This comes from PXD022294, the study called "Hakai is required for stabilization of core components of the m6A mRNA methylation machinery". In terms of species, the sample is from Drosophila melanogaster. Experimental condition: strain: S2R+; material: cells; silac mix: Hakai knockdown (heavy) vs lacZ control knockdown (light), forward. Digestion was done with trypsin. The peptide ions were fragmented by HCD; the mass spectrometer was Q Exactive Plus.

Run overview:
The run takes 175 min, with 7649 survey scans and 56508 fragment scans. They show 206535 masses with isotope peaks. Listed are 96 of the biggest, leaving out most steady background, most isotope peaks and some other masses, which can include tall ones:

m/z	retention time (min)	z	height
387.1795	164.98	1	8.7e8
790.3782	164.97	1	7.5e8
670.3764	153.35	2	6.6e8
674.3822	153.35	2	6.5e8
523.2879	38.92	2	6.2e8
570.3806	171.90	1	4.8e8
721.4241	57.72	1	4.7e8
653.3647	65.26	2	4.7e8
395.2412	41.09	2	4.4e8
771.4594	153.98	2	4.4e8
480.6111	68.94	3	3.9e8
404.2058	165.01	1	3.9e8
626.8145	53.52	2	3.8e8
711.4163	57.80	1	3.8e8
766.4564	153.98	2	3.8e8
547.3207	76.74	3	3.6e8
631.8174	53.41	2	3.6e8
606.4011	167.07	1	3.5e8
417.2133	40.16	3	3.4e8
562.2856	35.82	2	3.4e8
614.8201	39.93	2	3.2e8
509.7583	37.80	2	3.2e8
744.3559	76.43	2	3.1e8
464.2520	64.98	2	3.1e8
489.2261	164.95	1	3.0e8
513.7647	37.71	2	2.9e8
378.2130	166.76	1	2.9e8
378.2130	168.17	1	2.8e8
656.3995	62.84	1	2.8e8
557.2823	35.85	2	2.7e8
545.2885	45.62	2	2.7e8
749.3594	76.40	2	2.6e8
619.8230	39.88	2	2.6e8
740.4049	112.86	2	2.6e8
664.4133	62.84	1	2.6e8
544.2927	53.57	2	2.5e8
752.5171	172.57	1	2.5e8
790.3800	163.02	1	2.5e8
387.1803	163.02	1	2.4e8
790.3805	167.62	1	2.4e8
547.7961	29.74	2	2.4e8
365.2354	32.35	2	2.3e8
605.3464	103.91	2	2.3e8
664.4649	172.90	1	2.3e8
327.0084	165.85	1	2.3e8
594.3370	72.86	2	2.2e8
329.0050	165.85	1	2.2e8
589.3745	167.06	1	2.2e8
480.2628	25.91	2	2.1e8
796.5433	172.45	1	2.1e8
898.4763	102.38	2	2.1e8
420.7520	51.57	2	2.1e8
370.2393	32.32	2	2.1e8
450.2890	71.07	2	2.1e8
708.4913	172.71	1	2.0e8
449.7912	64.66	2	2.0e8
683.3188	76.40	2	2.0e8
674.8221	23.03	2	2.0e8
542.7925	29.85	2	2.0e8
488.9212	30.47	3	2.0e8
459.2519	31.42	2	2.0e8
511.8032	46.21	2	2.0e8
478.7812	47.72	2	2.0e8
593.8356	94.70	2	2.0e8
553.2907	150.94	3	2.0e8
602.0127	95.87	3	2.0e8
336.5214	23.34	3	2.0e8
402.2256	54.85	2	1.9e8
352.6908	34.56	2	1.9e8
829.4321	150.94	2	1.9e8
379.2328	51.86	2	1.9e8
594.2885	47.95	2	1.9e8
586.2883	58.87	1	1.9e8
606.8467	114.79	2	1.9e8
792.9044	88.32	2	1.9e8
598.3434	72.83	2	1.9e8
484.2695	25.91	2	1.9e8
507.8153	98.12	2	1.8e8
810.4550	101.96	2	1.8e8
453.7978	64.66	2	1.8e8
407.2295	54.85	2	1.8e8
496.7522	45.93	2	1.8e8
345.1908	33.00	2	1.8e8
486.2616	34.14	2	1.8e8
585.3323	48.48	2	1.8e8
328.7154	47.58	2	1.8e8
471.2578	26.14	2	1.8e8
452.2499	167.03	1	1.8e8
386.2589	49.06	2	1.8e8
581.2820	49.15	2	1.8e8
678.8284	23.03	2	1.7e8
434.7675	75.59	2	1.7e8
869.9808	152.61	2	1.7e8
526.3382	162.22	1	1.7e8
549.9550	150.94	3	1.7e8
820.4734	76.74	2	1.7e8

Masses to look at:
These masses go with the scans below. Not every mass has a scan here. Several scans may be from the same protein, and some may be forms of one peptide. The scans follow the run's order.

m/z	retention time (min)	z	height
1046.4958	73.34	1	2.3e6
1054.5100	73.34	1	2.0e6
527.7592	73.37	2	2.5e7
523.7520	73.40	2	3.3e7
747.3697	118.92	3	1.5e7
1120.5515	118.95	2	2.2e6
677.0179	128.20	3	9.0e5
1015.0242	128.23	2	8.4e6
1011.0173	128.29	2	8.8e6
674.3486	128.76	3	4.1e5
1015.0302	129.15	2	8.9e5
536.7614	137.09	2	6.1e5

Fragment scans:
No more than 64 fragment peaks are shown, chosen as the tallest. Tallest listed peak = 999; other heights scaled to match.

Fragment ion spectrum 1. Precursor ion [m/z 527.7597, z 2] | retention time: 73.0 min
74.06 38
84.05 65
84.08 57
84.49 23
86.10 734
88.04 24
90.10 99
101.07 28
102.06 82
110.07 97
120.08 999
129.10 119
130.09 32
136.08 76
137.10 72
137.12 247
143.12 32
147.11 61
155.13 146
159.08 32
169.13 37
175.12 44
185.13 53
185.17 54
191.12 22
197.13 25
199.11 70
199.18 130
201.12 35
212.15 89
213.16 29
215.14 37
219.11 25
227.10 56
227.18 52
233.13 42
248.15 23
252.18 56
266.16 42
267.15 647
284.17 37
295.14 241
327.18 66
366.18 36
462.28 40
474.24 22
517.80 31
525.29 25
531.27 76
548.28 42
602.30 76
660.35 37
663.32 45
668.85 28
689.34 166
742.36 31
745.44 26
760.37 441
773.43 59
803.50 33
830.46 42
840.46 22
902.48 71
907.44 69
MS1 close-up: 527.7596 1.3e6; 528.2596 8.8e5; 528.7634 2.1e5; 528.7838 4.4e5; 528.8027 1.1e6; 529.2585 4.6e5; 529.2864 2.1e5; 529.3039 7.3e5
Sequence: FFASAGFDGK(+8)
Conf.: 99%
Peak identities: 155.13 [y1+] | 212.15 [y2+] | 327.18 [y3+] | 474.24 [y4+] | 531.27 [y5+] | 602.30 [y6+] | 689.34 [y7+] | 760.37 [y8+] | 907.44 [y9+] | 295.14 [b2+] | 366.18 [b3+] | 137.12 [y1-H2O+] | 742.36 [y8-H2O+] | 267.15 [a2+] | 159.08 [AS internal] | 191.12 [FA-CO internal] | 219.11 [FA internal] | 88.04 [immonium D] | 120.08 [immonium F]

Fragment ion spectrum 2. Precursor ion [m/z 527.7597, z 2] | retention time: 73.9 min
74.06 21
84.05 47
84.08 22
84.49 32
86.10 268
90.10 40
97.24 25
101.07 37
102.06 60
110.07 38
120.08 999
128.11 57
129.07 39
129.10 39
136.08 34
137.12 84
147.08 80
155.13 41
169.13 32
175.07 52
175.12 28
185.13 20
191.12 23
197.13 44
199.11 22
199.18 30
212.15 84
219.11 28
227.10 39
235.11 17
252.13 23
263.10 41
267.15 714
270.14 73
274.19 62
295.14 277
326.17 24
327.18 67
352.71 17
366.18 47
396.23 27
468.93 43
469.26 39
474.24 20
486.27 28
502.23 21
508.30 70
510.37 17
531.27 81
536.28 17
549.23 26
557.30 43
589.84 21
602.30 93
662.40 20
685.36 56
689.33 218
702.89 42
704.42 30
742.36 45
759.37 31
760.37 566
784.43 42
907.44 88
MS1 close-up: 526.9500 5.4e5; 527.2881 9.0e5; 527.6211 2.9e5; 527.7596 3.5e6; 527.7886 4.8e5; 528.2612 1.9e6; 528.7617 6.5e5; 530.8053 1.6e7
Same precursor as scan 1. The peaks in common include scan 1's y2+, y3+, y4+, y5+, y6+, y7+, y8+ and y9+.
Sequence: FFASAGFDGK(+8)
Conf.: 99%
Peak identities: 155.13 [y1+] | 212.15 [y2+] | 327.18 [y3+] | 474.24 [y4+] | 531.27 [y5+] | 602.30 [y6+] | 689.33 [y7+] | 760.37 [y8+] | 907.44 [y9+] | 295.14 [b2+] | 366.18 [b3+] | 137.12 [y1-H2O+] | 742.36 [y8-H2O+] | 267.15 [a2+] | 101.07 [AG-CO internal] | 129.07 [AG internal] | 191.12 [FA-CO internal] | 219.11 [FA internal] | 235.11 [FD-CO internal] | 263.10 [FD internal] | 120.08 [immonium F]

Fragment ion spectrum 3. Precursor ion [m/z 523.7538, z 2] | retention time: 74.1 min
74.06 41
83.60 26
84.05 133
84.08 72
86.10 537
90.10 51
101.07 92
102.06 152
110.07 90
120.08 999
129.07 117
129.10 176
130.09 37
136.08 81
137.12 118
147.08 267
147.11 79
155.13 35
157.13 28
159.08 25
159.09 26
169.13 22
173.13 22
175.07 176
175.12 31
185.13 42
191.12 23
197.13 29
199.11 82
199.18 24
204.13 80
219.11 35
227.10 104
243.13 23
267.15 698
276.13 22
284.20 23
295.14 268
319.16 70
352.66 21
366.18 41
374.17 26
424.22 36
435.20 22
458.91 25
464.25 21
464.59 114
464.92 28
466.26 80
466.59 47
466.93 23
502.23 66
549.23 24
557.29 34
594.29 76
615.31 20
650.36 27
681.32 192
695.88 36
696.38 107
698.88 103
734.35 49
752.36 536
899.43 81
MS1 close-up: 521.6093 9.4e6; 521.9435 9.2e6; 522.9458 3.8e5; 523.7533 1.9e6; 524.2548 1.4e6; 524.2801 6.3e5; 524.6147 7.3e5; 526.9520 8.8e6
Relative to scan 1, this peptide measures about 8.01 Da lighter. Recurring here: scan 1's b2+ and b3+. Shifted by that mass: that scan's y1+ to 147.11, y2+ to 204.13, y3+ to 319.16, y6+ to 594.29, y7+ to 681.32.
Sequence: FFASAGFDGK
Conf.: 99%
Peak identities: 147.11 [y1+] | 204.13 [y2+] | 319.16 [y3+] | 594.29 [y6+] | 681.32 [y7+] | 752.36 [y8+] | 899.43 [y9+] | 295.14 [b2+] | 366.18 [b3+] | 129.10 [y1-H2O+] | 130.09 [y1-NH3+] | 734.35 [y8-H2O+] | 435.20 [b4-H2O+] | 267.15 [a2+] | 101.07 [AG-CO internal] | 129.07 [AG internal] | 159.08 [AS internal] | 191.12 [FA-CO internal] | 219.11 [FA internal] | 276.13 [AGF internal] | 84.08 [immonium K-NH3] | 120.08 [immonium F]

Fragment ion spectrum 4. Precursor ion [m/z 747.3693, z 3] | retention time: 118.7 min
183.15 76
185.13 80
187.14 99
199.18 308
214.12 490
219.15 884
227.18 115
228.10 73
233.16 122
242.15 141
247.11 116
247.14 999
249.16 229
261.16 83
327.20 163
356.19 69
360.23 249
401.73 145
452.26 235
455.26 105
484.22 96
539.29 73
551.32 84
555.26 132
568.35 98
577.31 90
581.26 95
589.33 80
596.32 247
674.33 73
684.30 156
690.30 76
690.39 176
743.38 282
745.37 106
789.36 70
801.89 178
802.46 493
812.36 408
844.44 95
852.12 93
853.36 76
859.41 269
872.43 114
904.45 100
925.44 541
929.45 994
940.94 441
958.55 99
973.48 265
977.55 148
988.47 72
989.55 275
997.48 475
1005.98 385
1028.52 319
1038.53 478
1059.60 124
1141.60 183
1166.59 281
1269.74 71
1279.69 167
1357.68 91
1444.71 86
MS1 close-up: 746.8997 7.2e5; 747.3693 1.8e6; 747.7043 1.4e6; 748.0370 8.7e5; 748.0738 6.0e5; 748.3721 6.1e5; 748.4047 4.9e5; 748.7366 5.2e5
Sequence: VFLYDGTSSELVGEFGSPAHK
Conf.: 99%
Peak identities: 452.26 [y4+] | 539.29 [y5+] | 596.32 [y6+] | 743.38 [y7+] | 872.43 [y8+] | 929.45 [y9+] | 1028.52 [y10+] | 1141.60 [y11+] | 1357.68 [y13+] | 1444.71 [y14+] | 801.89 [y16++] | 859.41 [y17++] | 940.94 [y18++] | 997.48 [y19++] | 247.14 [b2+] | 360.23 [b3+] | 988.47 [y19-H2O++] | 219.15 [a2+] | 233.16 [FL-CO internal] | 261.16 [FL internal]

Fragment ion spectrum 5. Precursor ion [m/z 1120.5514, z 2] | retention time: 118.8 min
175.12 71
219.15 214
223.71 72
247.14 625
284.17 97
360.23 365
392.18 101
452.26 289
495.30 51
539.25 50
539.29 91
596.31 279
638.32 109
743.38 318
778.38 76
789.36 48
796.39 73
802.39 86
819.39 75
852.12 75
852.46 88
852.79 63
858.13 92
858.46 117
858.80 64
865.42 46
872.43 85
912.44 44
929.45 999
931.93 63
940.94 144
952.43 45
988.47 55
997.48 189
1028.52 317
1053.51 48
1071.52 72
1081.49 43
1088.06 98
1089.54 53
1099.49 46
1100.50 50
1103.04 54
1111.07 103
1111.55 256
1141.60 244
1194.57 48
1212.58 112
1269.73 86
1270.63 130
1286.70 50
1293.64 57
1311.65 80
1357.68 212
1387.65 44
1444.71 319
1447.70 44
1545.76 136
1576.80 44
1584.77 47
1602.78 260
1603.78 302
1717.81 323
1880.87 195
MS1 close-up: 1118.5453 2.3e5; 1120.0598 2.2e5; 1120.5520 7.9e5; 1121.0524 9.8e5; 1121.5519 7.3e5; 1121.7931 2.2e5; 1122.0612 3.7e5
Same neutral mass as scan 4, at another charge and at about the same time. Recurring here: that scan's y8+, y9+, y10+, y11+, y13+, y14+, y18++ and y19++.
Sequence: VFLYDGTSSELVGEFGSPAHK
Conf.: 99%
Peak identities: 284.17 [y2+] | 452.26 [y4+] | 539.29 [y5+] | 596.31 [y6+] | 743.38 [y7+] | 872.43 [y8+] | 929.45 [y9+] | 1028.52 [y10+] | 1141.60 [y11+] | 1357.68 [y13+] | 1444.71 [y14+] | 1545.76 [y15+] | 1602.78 [y16+] | 1717.81 [y17+] | 1880.87 [y18+] | 940.94 [y18++] | 997.48 [y19++] | 247.14 [b2+] | 360.23 [b3+] | 638.32 [b5+] | 796.39 [b7+] | 1099.49 [b10+] | 1212.58 [b11+] | 1311.65 [b12+] | 1584.77 [y16-H2O+] | 931.93 [y18-H2O++] | 988.47 [y19-H2O++] | 778.38 [b7-H2O+] | 865.42 [b8-H2O+] | 1081.49 [b10-H2O+] | 1194.57 [b11-H2O+] | 1293.64 [b12-H2O+] | 219.15 [a2+] | 1111.55 [precursor-H2O++] | 392.18 [LYD internal] | 539.25 [FLYD internal] | 1603.78 [y16+ M+1]

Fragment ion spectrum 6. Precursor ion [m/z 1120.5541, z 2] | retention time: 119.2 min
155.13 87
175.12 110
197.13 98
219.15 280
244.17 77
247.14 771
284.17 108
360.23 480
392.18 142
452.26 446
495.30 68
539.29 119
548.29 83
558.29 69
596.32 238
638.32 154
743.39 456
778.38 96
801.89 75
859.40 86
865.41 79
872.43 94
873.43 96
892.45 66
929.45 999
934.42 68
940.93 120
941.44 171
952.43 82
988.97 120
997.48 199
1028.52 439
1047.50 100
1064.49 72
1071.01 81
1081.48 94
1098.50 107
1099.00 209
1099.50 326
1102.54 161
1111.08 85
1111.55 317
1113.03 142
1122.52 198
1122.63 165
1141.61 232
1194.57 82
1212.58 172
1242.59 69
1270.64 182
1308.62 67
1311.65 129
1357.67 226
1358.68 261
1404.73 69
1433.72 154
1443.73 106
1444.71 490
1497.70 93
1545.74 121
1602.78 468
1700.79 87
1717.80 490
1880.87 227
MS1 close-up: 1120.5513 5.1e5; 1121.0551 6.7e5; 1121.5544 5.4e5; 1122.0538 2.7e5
The same precursor as scan 5 and at about the same time. Shared peaks include that scan's y13+, y14+, y15+, y16+, y17+, y18+, y18++ and y19++.
Sequence: VFLYDGTSSELVGEFGSPAHK
Conf.: 99%
Peak identities: 284.17 [y2+] | 452.26 [y4+] | 539.29 [y5+] | 596.32 [y6+] | 743.39 [y7+] | 872.43 [y8+] | 929.45 [y9+] | 1028.52 [y10+] | 1141.61 [y11+] | 1270.64 [y12+] | 1357.67 [y13+] | 1444.71 [y14+] | 1545.74 [y15+] | 1602.78 [y16+] | 801.89 [y16++] | 1717.80 [y17+] | 859.40 [y17++] | 1880.87 [y18+] | 940.93 [y18++] | 997.48 [y19++] | 1071.01 [y20++] | 247.14 [b2+] | 360.23 [b3+] | 638.32 [b5+] | 1099.50 [b10+] | 1212.58 [b11+] | 1311.65 [b12+] | 1497.70 [b14+] | 1047.50 [b20++] | 1700.79 [y17-NH3+] | 988.97 [y19-NH3++] | 778.38 [b7-H2O+] | 865.41 [b8-H2O+] | 952.43 [b9-H2O+] | 1081.48 [b10-H2O+] | 1194.57 [b11-H2O+] | 219.15 [a2+] | 1111.55 [precursor-H2O++] | 392.18 [LYD internal] | 873.43 [y8+ M+1] | 941.44 [y18++ M+1] | 1358.68 [y13+ M+1]

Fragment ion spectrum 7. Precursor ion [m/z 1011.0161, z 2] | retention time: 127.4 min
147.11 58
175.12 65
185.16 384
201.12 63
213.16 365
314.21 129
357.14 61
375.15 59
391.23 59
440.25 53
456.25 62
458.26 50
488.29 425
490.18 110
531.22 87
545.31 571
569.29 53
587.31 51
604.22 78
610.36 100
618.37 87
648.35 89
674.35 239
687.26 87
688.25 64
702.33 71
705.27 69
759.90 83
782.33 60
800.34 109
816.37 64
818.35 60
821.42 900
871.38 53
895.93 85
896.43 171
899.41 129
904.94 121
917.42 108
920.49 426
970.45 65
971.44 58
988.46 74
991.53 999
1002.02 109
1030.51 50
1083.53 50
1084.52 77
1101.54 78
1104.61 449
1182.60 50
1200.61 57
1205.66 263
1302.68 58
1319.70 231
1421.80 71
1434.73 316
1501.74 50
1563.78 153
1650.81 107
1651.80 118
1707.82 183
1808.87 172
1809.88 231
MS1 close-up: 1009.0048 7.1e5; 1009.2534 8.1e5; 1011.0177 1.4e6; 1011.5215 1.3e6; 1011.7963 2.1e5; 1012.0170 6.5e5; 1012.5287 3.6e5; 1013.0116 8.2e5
Sequence: IVTGSEDNTIAVFEGPPFK
Conf.: 99%
Peak identities: 147.11 [y1+] | 391.23 [y3+] | 488.29 [y4+] | 545.31 [y5+] | 674.35 [y6+] | 821.42 [y7+] | 920.49 [y8+] | 991.53 [y9+] | 1104.61 [y10+] | 1205.66 [y11+] | 1319.70 [y12+] | 1434.73 [y13+] | 1563.78 [y14+] | 1650.81 [y15+] | 1707.82 [y16+] | 1808.87 [y17+] | 904.94 [y17++] | 213.16 [b2+] | 314.21 [b3+] | 458.26 [b5+] | 587.31 [b6+] | 702.33 [b7+] | 816.37 [b8+] | 917.42 [b9+] | 1030.51 [b10+] | 1101.54 [b11+] | 1200.61 [b12+] | 1302.68 [y12-NH3+] | 895.93 [y17-H2O++] | 896.43 [y17-NH3++] | 440.25 [b5-H2O+] | 569.29 [b6-H2O+] | 899.41 [b9-H2O+] | 1083.53 [b11-H2O+] | 1084.52 [b11-NH3+] | 1182.60 [b12-H2O+] | 185.16 [a2+] | 1002.02 [precursor-H2O++] | 201.12 [VT internal] | 375.15 [TGSE internal] | 1651.80 [y15+ M+1] | 1809.88 [y17+ M+1]

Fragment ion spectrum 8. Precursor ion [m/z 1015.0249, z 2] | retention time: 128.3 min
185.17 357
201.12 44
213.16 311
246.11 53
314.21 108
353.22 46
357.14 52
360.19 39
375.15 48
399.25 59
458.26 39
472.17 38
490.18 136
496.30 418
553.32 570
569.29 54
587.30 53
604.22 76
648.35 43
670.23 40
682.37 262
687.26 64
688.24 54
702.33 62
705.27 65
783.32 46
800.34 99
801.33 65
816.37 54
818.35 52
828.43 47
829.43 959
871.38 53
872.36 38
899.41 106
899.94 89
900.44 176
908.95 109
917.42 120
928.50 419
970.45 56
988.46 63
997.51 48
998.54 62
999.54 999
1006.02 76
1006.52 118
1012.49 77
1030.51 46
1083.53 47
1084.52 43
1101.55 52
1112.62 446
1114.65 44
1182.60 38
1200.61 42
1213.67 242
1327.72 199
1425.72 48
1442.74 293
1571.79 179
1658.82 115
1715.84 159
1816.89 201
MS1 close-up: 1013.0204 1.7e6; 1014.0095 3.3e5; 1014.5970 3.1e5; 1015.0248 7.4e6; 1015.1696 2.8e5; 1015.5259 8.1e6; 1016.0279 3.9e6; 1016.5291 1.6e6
Against scan 7, this peptide measures about 8.02 Da heavier. Shared peaks include scan 7's b5+, b6+, b7+, b8+, b9+, b10+, b11+ and b12+. Moved by the same mass: scan 7's y3+ to 399.25, y4+ to 496.30, y5+ to 553.32, y6+ to 682.37, y7+ to 829.43.
Sequence: IVTGSEDNTIAVFEGPPFK(+8)
Conf.: 99%
Peak identities: 399.25 [y3+] | 496.30 [y4+] | 553.32 [y5+] | 682.37 [y6+] | 829.43 [y7+] | 928.50 [y8+] | 999.54 [y9+] | 1112.62 [y10+] | 1213.67 [y11+] | 1327.72 [y12+] | 1442.74 [y13+] | 1571.79 [y14+] | 1658.82 [y15+] | 1715.84 [y16+] | 1816.89 [y17+] | 908.95 [y17++] | 213.16 [b2+] | 314.21 [b3+] | 458.26 [b5+] | 587.30 [b6+] | 702.33 [b7+] | 816.37 [b8+] | 917.42 [b9+] | 1030.51 [b10+] | 1101.55 [b11+] | 1200.61 [b12+] | 1425.72 [y13-NH3+] | 899.94 [y17-H2O++] | 900.44 [y17-NH3++] | 353.22 [b4-H2O+] | 569.29 [b6-H2O+] | 899.41 [b9-H2O+] | 1012.49 [b10-H2O+] | 1083.53 [b11-H2O+] | 1084.52 [b11-NH3+] | 1182.60 [b12-H2O+] | 185.17 [a2+] | 1006.02 [precursor-H2O++] | 1006.52 [precursor-NH3++] | 201.12 [VT internal] | 246.11 [TGS internal] | 375.15 [TGSE internal]

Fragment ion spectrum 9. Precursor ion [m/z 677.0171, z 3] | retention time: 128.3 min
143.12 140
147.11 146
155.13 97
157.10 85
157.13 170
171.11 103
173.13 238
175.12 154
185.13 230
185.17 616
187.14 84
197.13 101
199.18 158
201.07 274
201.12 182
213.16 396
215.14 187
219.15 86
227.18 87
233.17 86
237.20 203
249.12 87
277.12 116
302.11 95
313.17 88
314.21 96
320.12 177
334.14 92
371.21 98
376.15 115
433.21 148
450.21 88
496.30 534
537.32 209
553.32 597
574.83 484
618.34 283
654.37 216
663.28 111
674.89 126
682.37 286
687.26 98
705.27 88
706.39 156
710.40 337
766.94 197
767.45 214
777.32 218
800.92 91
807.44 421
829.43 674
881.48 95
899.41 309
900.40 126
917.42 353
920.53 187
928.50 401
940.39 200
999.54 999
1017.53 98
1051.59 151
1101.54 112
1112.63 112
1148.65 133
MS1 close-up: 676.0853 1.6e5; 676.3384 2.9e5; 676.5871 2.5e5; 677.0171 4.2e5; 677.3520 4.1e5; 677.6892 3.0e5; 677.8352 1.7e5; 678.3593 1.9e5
Same neutral mass as scan 8, at another charge and at about the same time. Shared peaks include scan 8's b11+, y4+, y5+, y6+, y7+, y8+, y9+ and y10+.
Sequence: IVTGSEDNTIAVFEGPPFK(+8)
Conf.: 99%
Peak identities: 155.13 [y1+] | 496.30 [y4+] | 553.32 [y5+] | 682.37 [y6+] | 829.43 [y7+] | 928.50 [y8+] | 999.54 [y9+] | 1112.63 [y10+] | 213.16 [b2+] | 314.21 [b3+] | 917.42 [b9+] | 1101.54 [b11+] | 899.41 [b9-H2O+] | 900.40 [b9-NH3+] | 185.17 [a2+] | 143.12 [AV-CO internal] | 157.13 [IA-CO internal] | 171.11 [AV internal] | 173.13 [VT-CO internal] | 185.13 [IA internal] | 187.14 [TI-CO internal] | 197.13 [TI-H2O internal] | 201.12 [VT internal] | 215.14 [TI internal] | 249.12 [FE-CO internal] | 277.12 [FE internal] | 334.14 [FEG internal] | 433.21 [VFEG internal]

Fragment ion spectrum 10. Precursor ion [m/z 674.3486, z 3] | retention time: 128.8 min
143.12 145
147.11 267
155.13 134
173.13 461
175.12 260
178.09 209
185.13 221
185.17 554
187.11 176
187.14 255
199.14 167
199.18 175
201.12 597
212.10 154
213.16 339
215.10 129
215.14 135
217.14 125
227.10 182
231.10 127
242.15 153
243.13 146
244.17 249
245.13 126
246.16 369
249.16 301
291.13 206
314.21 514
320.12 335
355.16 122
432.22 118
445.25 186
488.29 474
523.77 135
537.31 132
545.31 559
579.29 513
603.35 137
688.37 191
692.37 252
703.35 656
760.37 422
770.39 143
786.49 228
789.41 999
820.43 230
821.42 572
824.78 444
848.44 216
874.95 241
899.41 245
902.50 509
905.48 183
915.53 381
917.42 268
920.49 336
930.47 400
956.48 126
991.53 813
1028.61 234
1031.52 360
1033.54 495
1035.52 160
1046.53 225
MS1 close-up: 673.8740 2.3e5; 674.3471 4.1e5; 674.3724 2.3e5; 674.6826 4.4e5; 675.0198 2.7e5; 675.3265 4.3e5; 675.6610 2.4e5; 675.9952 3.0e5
The same neutral mass as scan 7, at another charge. Shared peaks include that scan's b3+, b9+, y1+, y4+, y5+, y7+, y8+ and y9+.
Sequence: IVTGSEDNTIAVFEGPPFK
Conf.: 99%
Peak identities: 147.11 [y1+] | 488.29 [y4+] | 545.31 [y5+] | 821.42 [y7+] | 920.49 [y8+] | 991.53 [y9+] | 213.16 [b2+] | 314.21 [b3+] | 917.42 [b9+] | 899.41 [b9-H2O+] | 185.17 [a2+]

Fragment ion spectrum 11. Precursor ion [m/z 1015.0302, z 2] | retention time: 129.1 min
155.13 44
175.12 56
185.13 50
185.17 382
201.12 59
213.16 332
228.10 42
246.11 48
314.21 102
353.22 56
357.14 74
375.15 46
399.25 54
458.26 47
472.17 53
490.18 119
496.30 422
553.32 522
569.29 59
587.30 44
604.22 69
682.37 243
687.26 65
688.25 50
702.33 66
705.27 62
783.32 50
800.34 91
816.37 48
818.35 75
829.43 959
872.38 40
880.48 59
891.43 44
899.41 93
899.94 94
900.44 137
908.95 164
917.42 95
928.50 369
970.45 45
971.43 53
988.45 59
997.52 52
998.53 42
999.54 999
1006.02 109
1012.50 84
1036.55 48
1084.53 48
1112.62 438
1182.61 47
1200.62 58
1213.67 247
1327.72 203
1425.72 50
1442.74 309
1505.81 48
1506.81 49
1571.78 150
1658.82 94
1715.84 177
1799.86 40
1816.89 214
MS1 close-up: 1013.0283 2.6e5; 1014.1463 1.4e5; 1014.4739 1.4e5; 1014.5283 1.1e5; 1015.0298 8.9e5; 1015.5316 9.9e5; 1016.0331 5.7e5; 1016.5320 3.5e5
The same precursor as scan 8. The peaks in common include that scan's y11+, y12+, y13+, y14+, y15+, y16+, y17+ and y17++.
Sequence: IVTGSEDNTIAVFEGPPFK(+8)
Conf.: 90%
Peak identities: 155.13 [y1+] | 399.25 [y3+] | 496.30 [y4+] | 553.32 [y5+] | 682.37 [y6+] | 829.43 [y7+] | 928.50 [y8+] | 999.54 [y9+] | 1112.62 [y10+] | 1213.67 [y11+] | 1327.72 [y12+] | 1442.74 [y13+] | 1571.78 [y14+] | 1658.82 [y15+] | 1715.84 [y16+] | 1816.89 [y17+] | 908.95 [y17++] | 213.16 [b2+] | 314.21 [b3+] | 458.26 [b5+] | 587.30 [b6+] | 702.33 [b7+] | 816.37 [b8+] | 917.42 [b9+] | 1200.62 [b12+] | 1425.72 [y13-NH3+] | 1799.86 [y17-NH3+] | 899.94 [y17-H2O++] | 900.44 [y17-NH3++] | 353.22 [b4-H2O+] | 569.29 [b6-H2O+] | 899.41 [b9-H2O+] | 1012.50 [b10-H2O+] | 1084.53 [b11-NH3+] | 1182.61 [b12-H2O+] | 185.17 [a2+] | 1006.02 [precursor-H2O++] | 185.13 [IA internal] | 201.12 [VT internal] | 228.10 [TGS-H2O internal] | 246.11 [TGS internal] | 375.15 [TGSE internal]

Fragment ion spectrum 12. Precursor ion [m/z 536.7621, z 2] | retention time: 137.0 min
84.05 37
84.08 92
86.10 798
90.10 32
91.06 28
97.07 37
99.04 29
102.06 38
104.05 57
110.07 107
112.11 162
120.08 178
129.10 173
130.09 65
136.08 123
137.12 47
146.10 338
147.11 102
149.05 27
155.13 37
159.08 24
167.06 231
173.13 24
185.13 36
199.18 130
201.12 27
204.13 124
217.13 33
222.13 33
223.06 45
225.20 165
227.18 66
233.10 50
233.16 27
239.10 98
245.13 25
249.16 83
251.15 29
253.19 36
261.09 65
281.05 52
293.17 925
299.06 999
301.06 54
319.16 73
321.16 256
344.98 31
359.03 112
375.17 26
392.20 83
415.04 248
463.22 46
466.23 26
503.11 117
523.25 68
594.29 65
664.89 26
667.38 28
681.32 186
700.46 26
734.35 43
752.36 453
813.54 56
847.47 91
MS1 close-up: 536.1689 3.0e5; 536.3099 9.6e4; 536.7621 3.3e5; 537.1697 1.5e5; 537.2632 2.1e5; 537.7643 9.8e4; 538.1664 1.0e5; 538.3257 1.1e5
Sequence: (+26)-FFASAGFDGK
Conf.: 40%
Peak identities: 147.11 [y1+] | 204.13 [y2+] | 319.16 [y3+] | 466.23 [y4+] | 523.25 [y5+] | 594.29 [y6+] | 681.32 [y7+] | 752.36 [y8+] | 321.16 [b2+] | 392.20 [b3+] | 129.10 [y1-H2O+] | 130.09 [y1-NH3+] | 734.35 [y8-H2O+] | 146.10 [a1+] | 293.17 [a2+] | 84.08 [immonium K-NH3] | 120.08 [immonium F]

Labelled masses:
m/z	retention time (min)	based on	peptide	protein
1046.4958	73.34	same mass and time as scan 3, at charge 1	FFASAGFDGK	flr
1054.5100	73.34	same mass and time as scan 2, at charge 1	FFASAGFDGK(+8)	flr
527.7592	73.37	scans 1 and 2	FFASAGFDGK(+8)	flr
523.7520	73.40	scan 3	FFASAGFDGK	flr
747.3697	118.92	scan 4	VFLYDGTSSELVGEFGSPAHK	flr
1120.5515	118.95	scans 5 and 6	VFLYDGTSSELVGEFGSPAHK	flr
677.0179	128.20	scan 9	IVTGSEDNTIAVFEGPPFK(+8)	flr
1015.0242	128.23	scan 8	IVTGSEDNTIAVFEGPPFK(+8)	flr
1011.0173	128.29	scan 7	IVTGSEDNTIAVFEGPPFK	flr
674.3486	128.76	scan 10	IVTGSEDNTIAVFEGPPFK	flr
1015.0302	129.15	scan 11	IVTGSEDNTIAVFEGPPFK(+8)	flr
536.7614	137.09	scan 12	(+26)-FFASAGFDGK (only a guess)	flr, if the peptide is right

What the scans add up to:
- Scans 1, 2, 3, 4, 5, 6, 7, 8, 9, 10 and 11: 3 peptides of Actin-interacting protein 1 (flr, Q9VU68). These scans cover residues 168-186 and 209-239 of its 608 residues. Scan 12 may belong here too.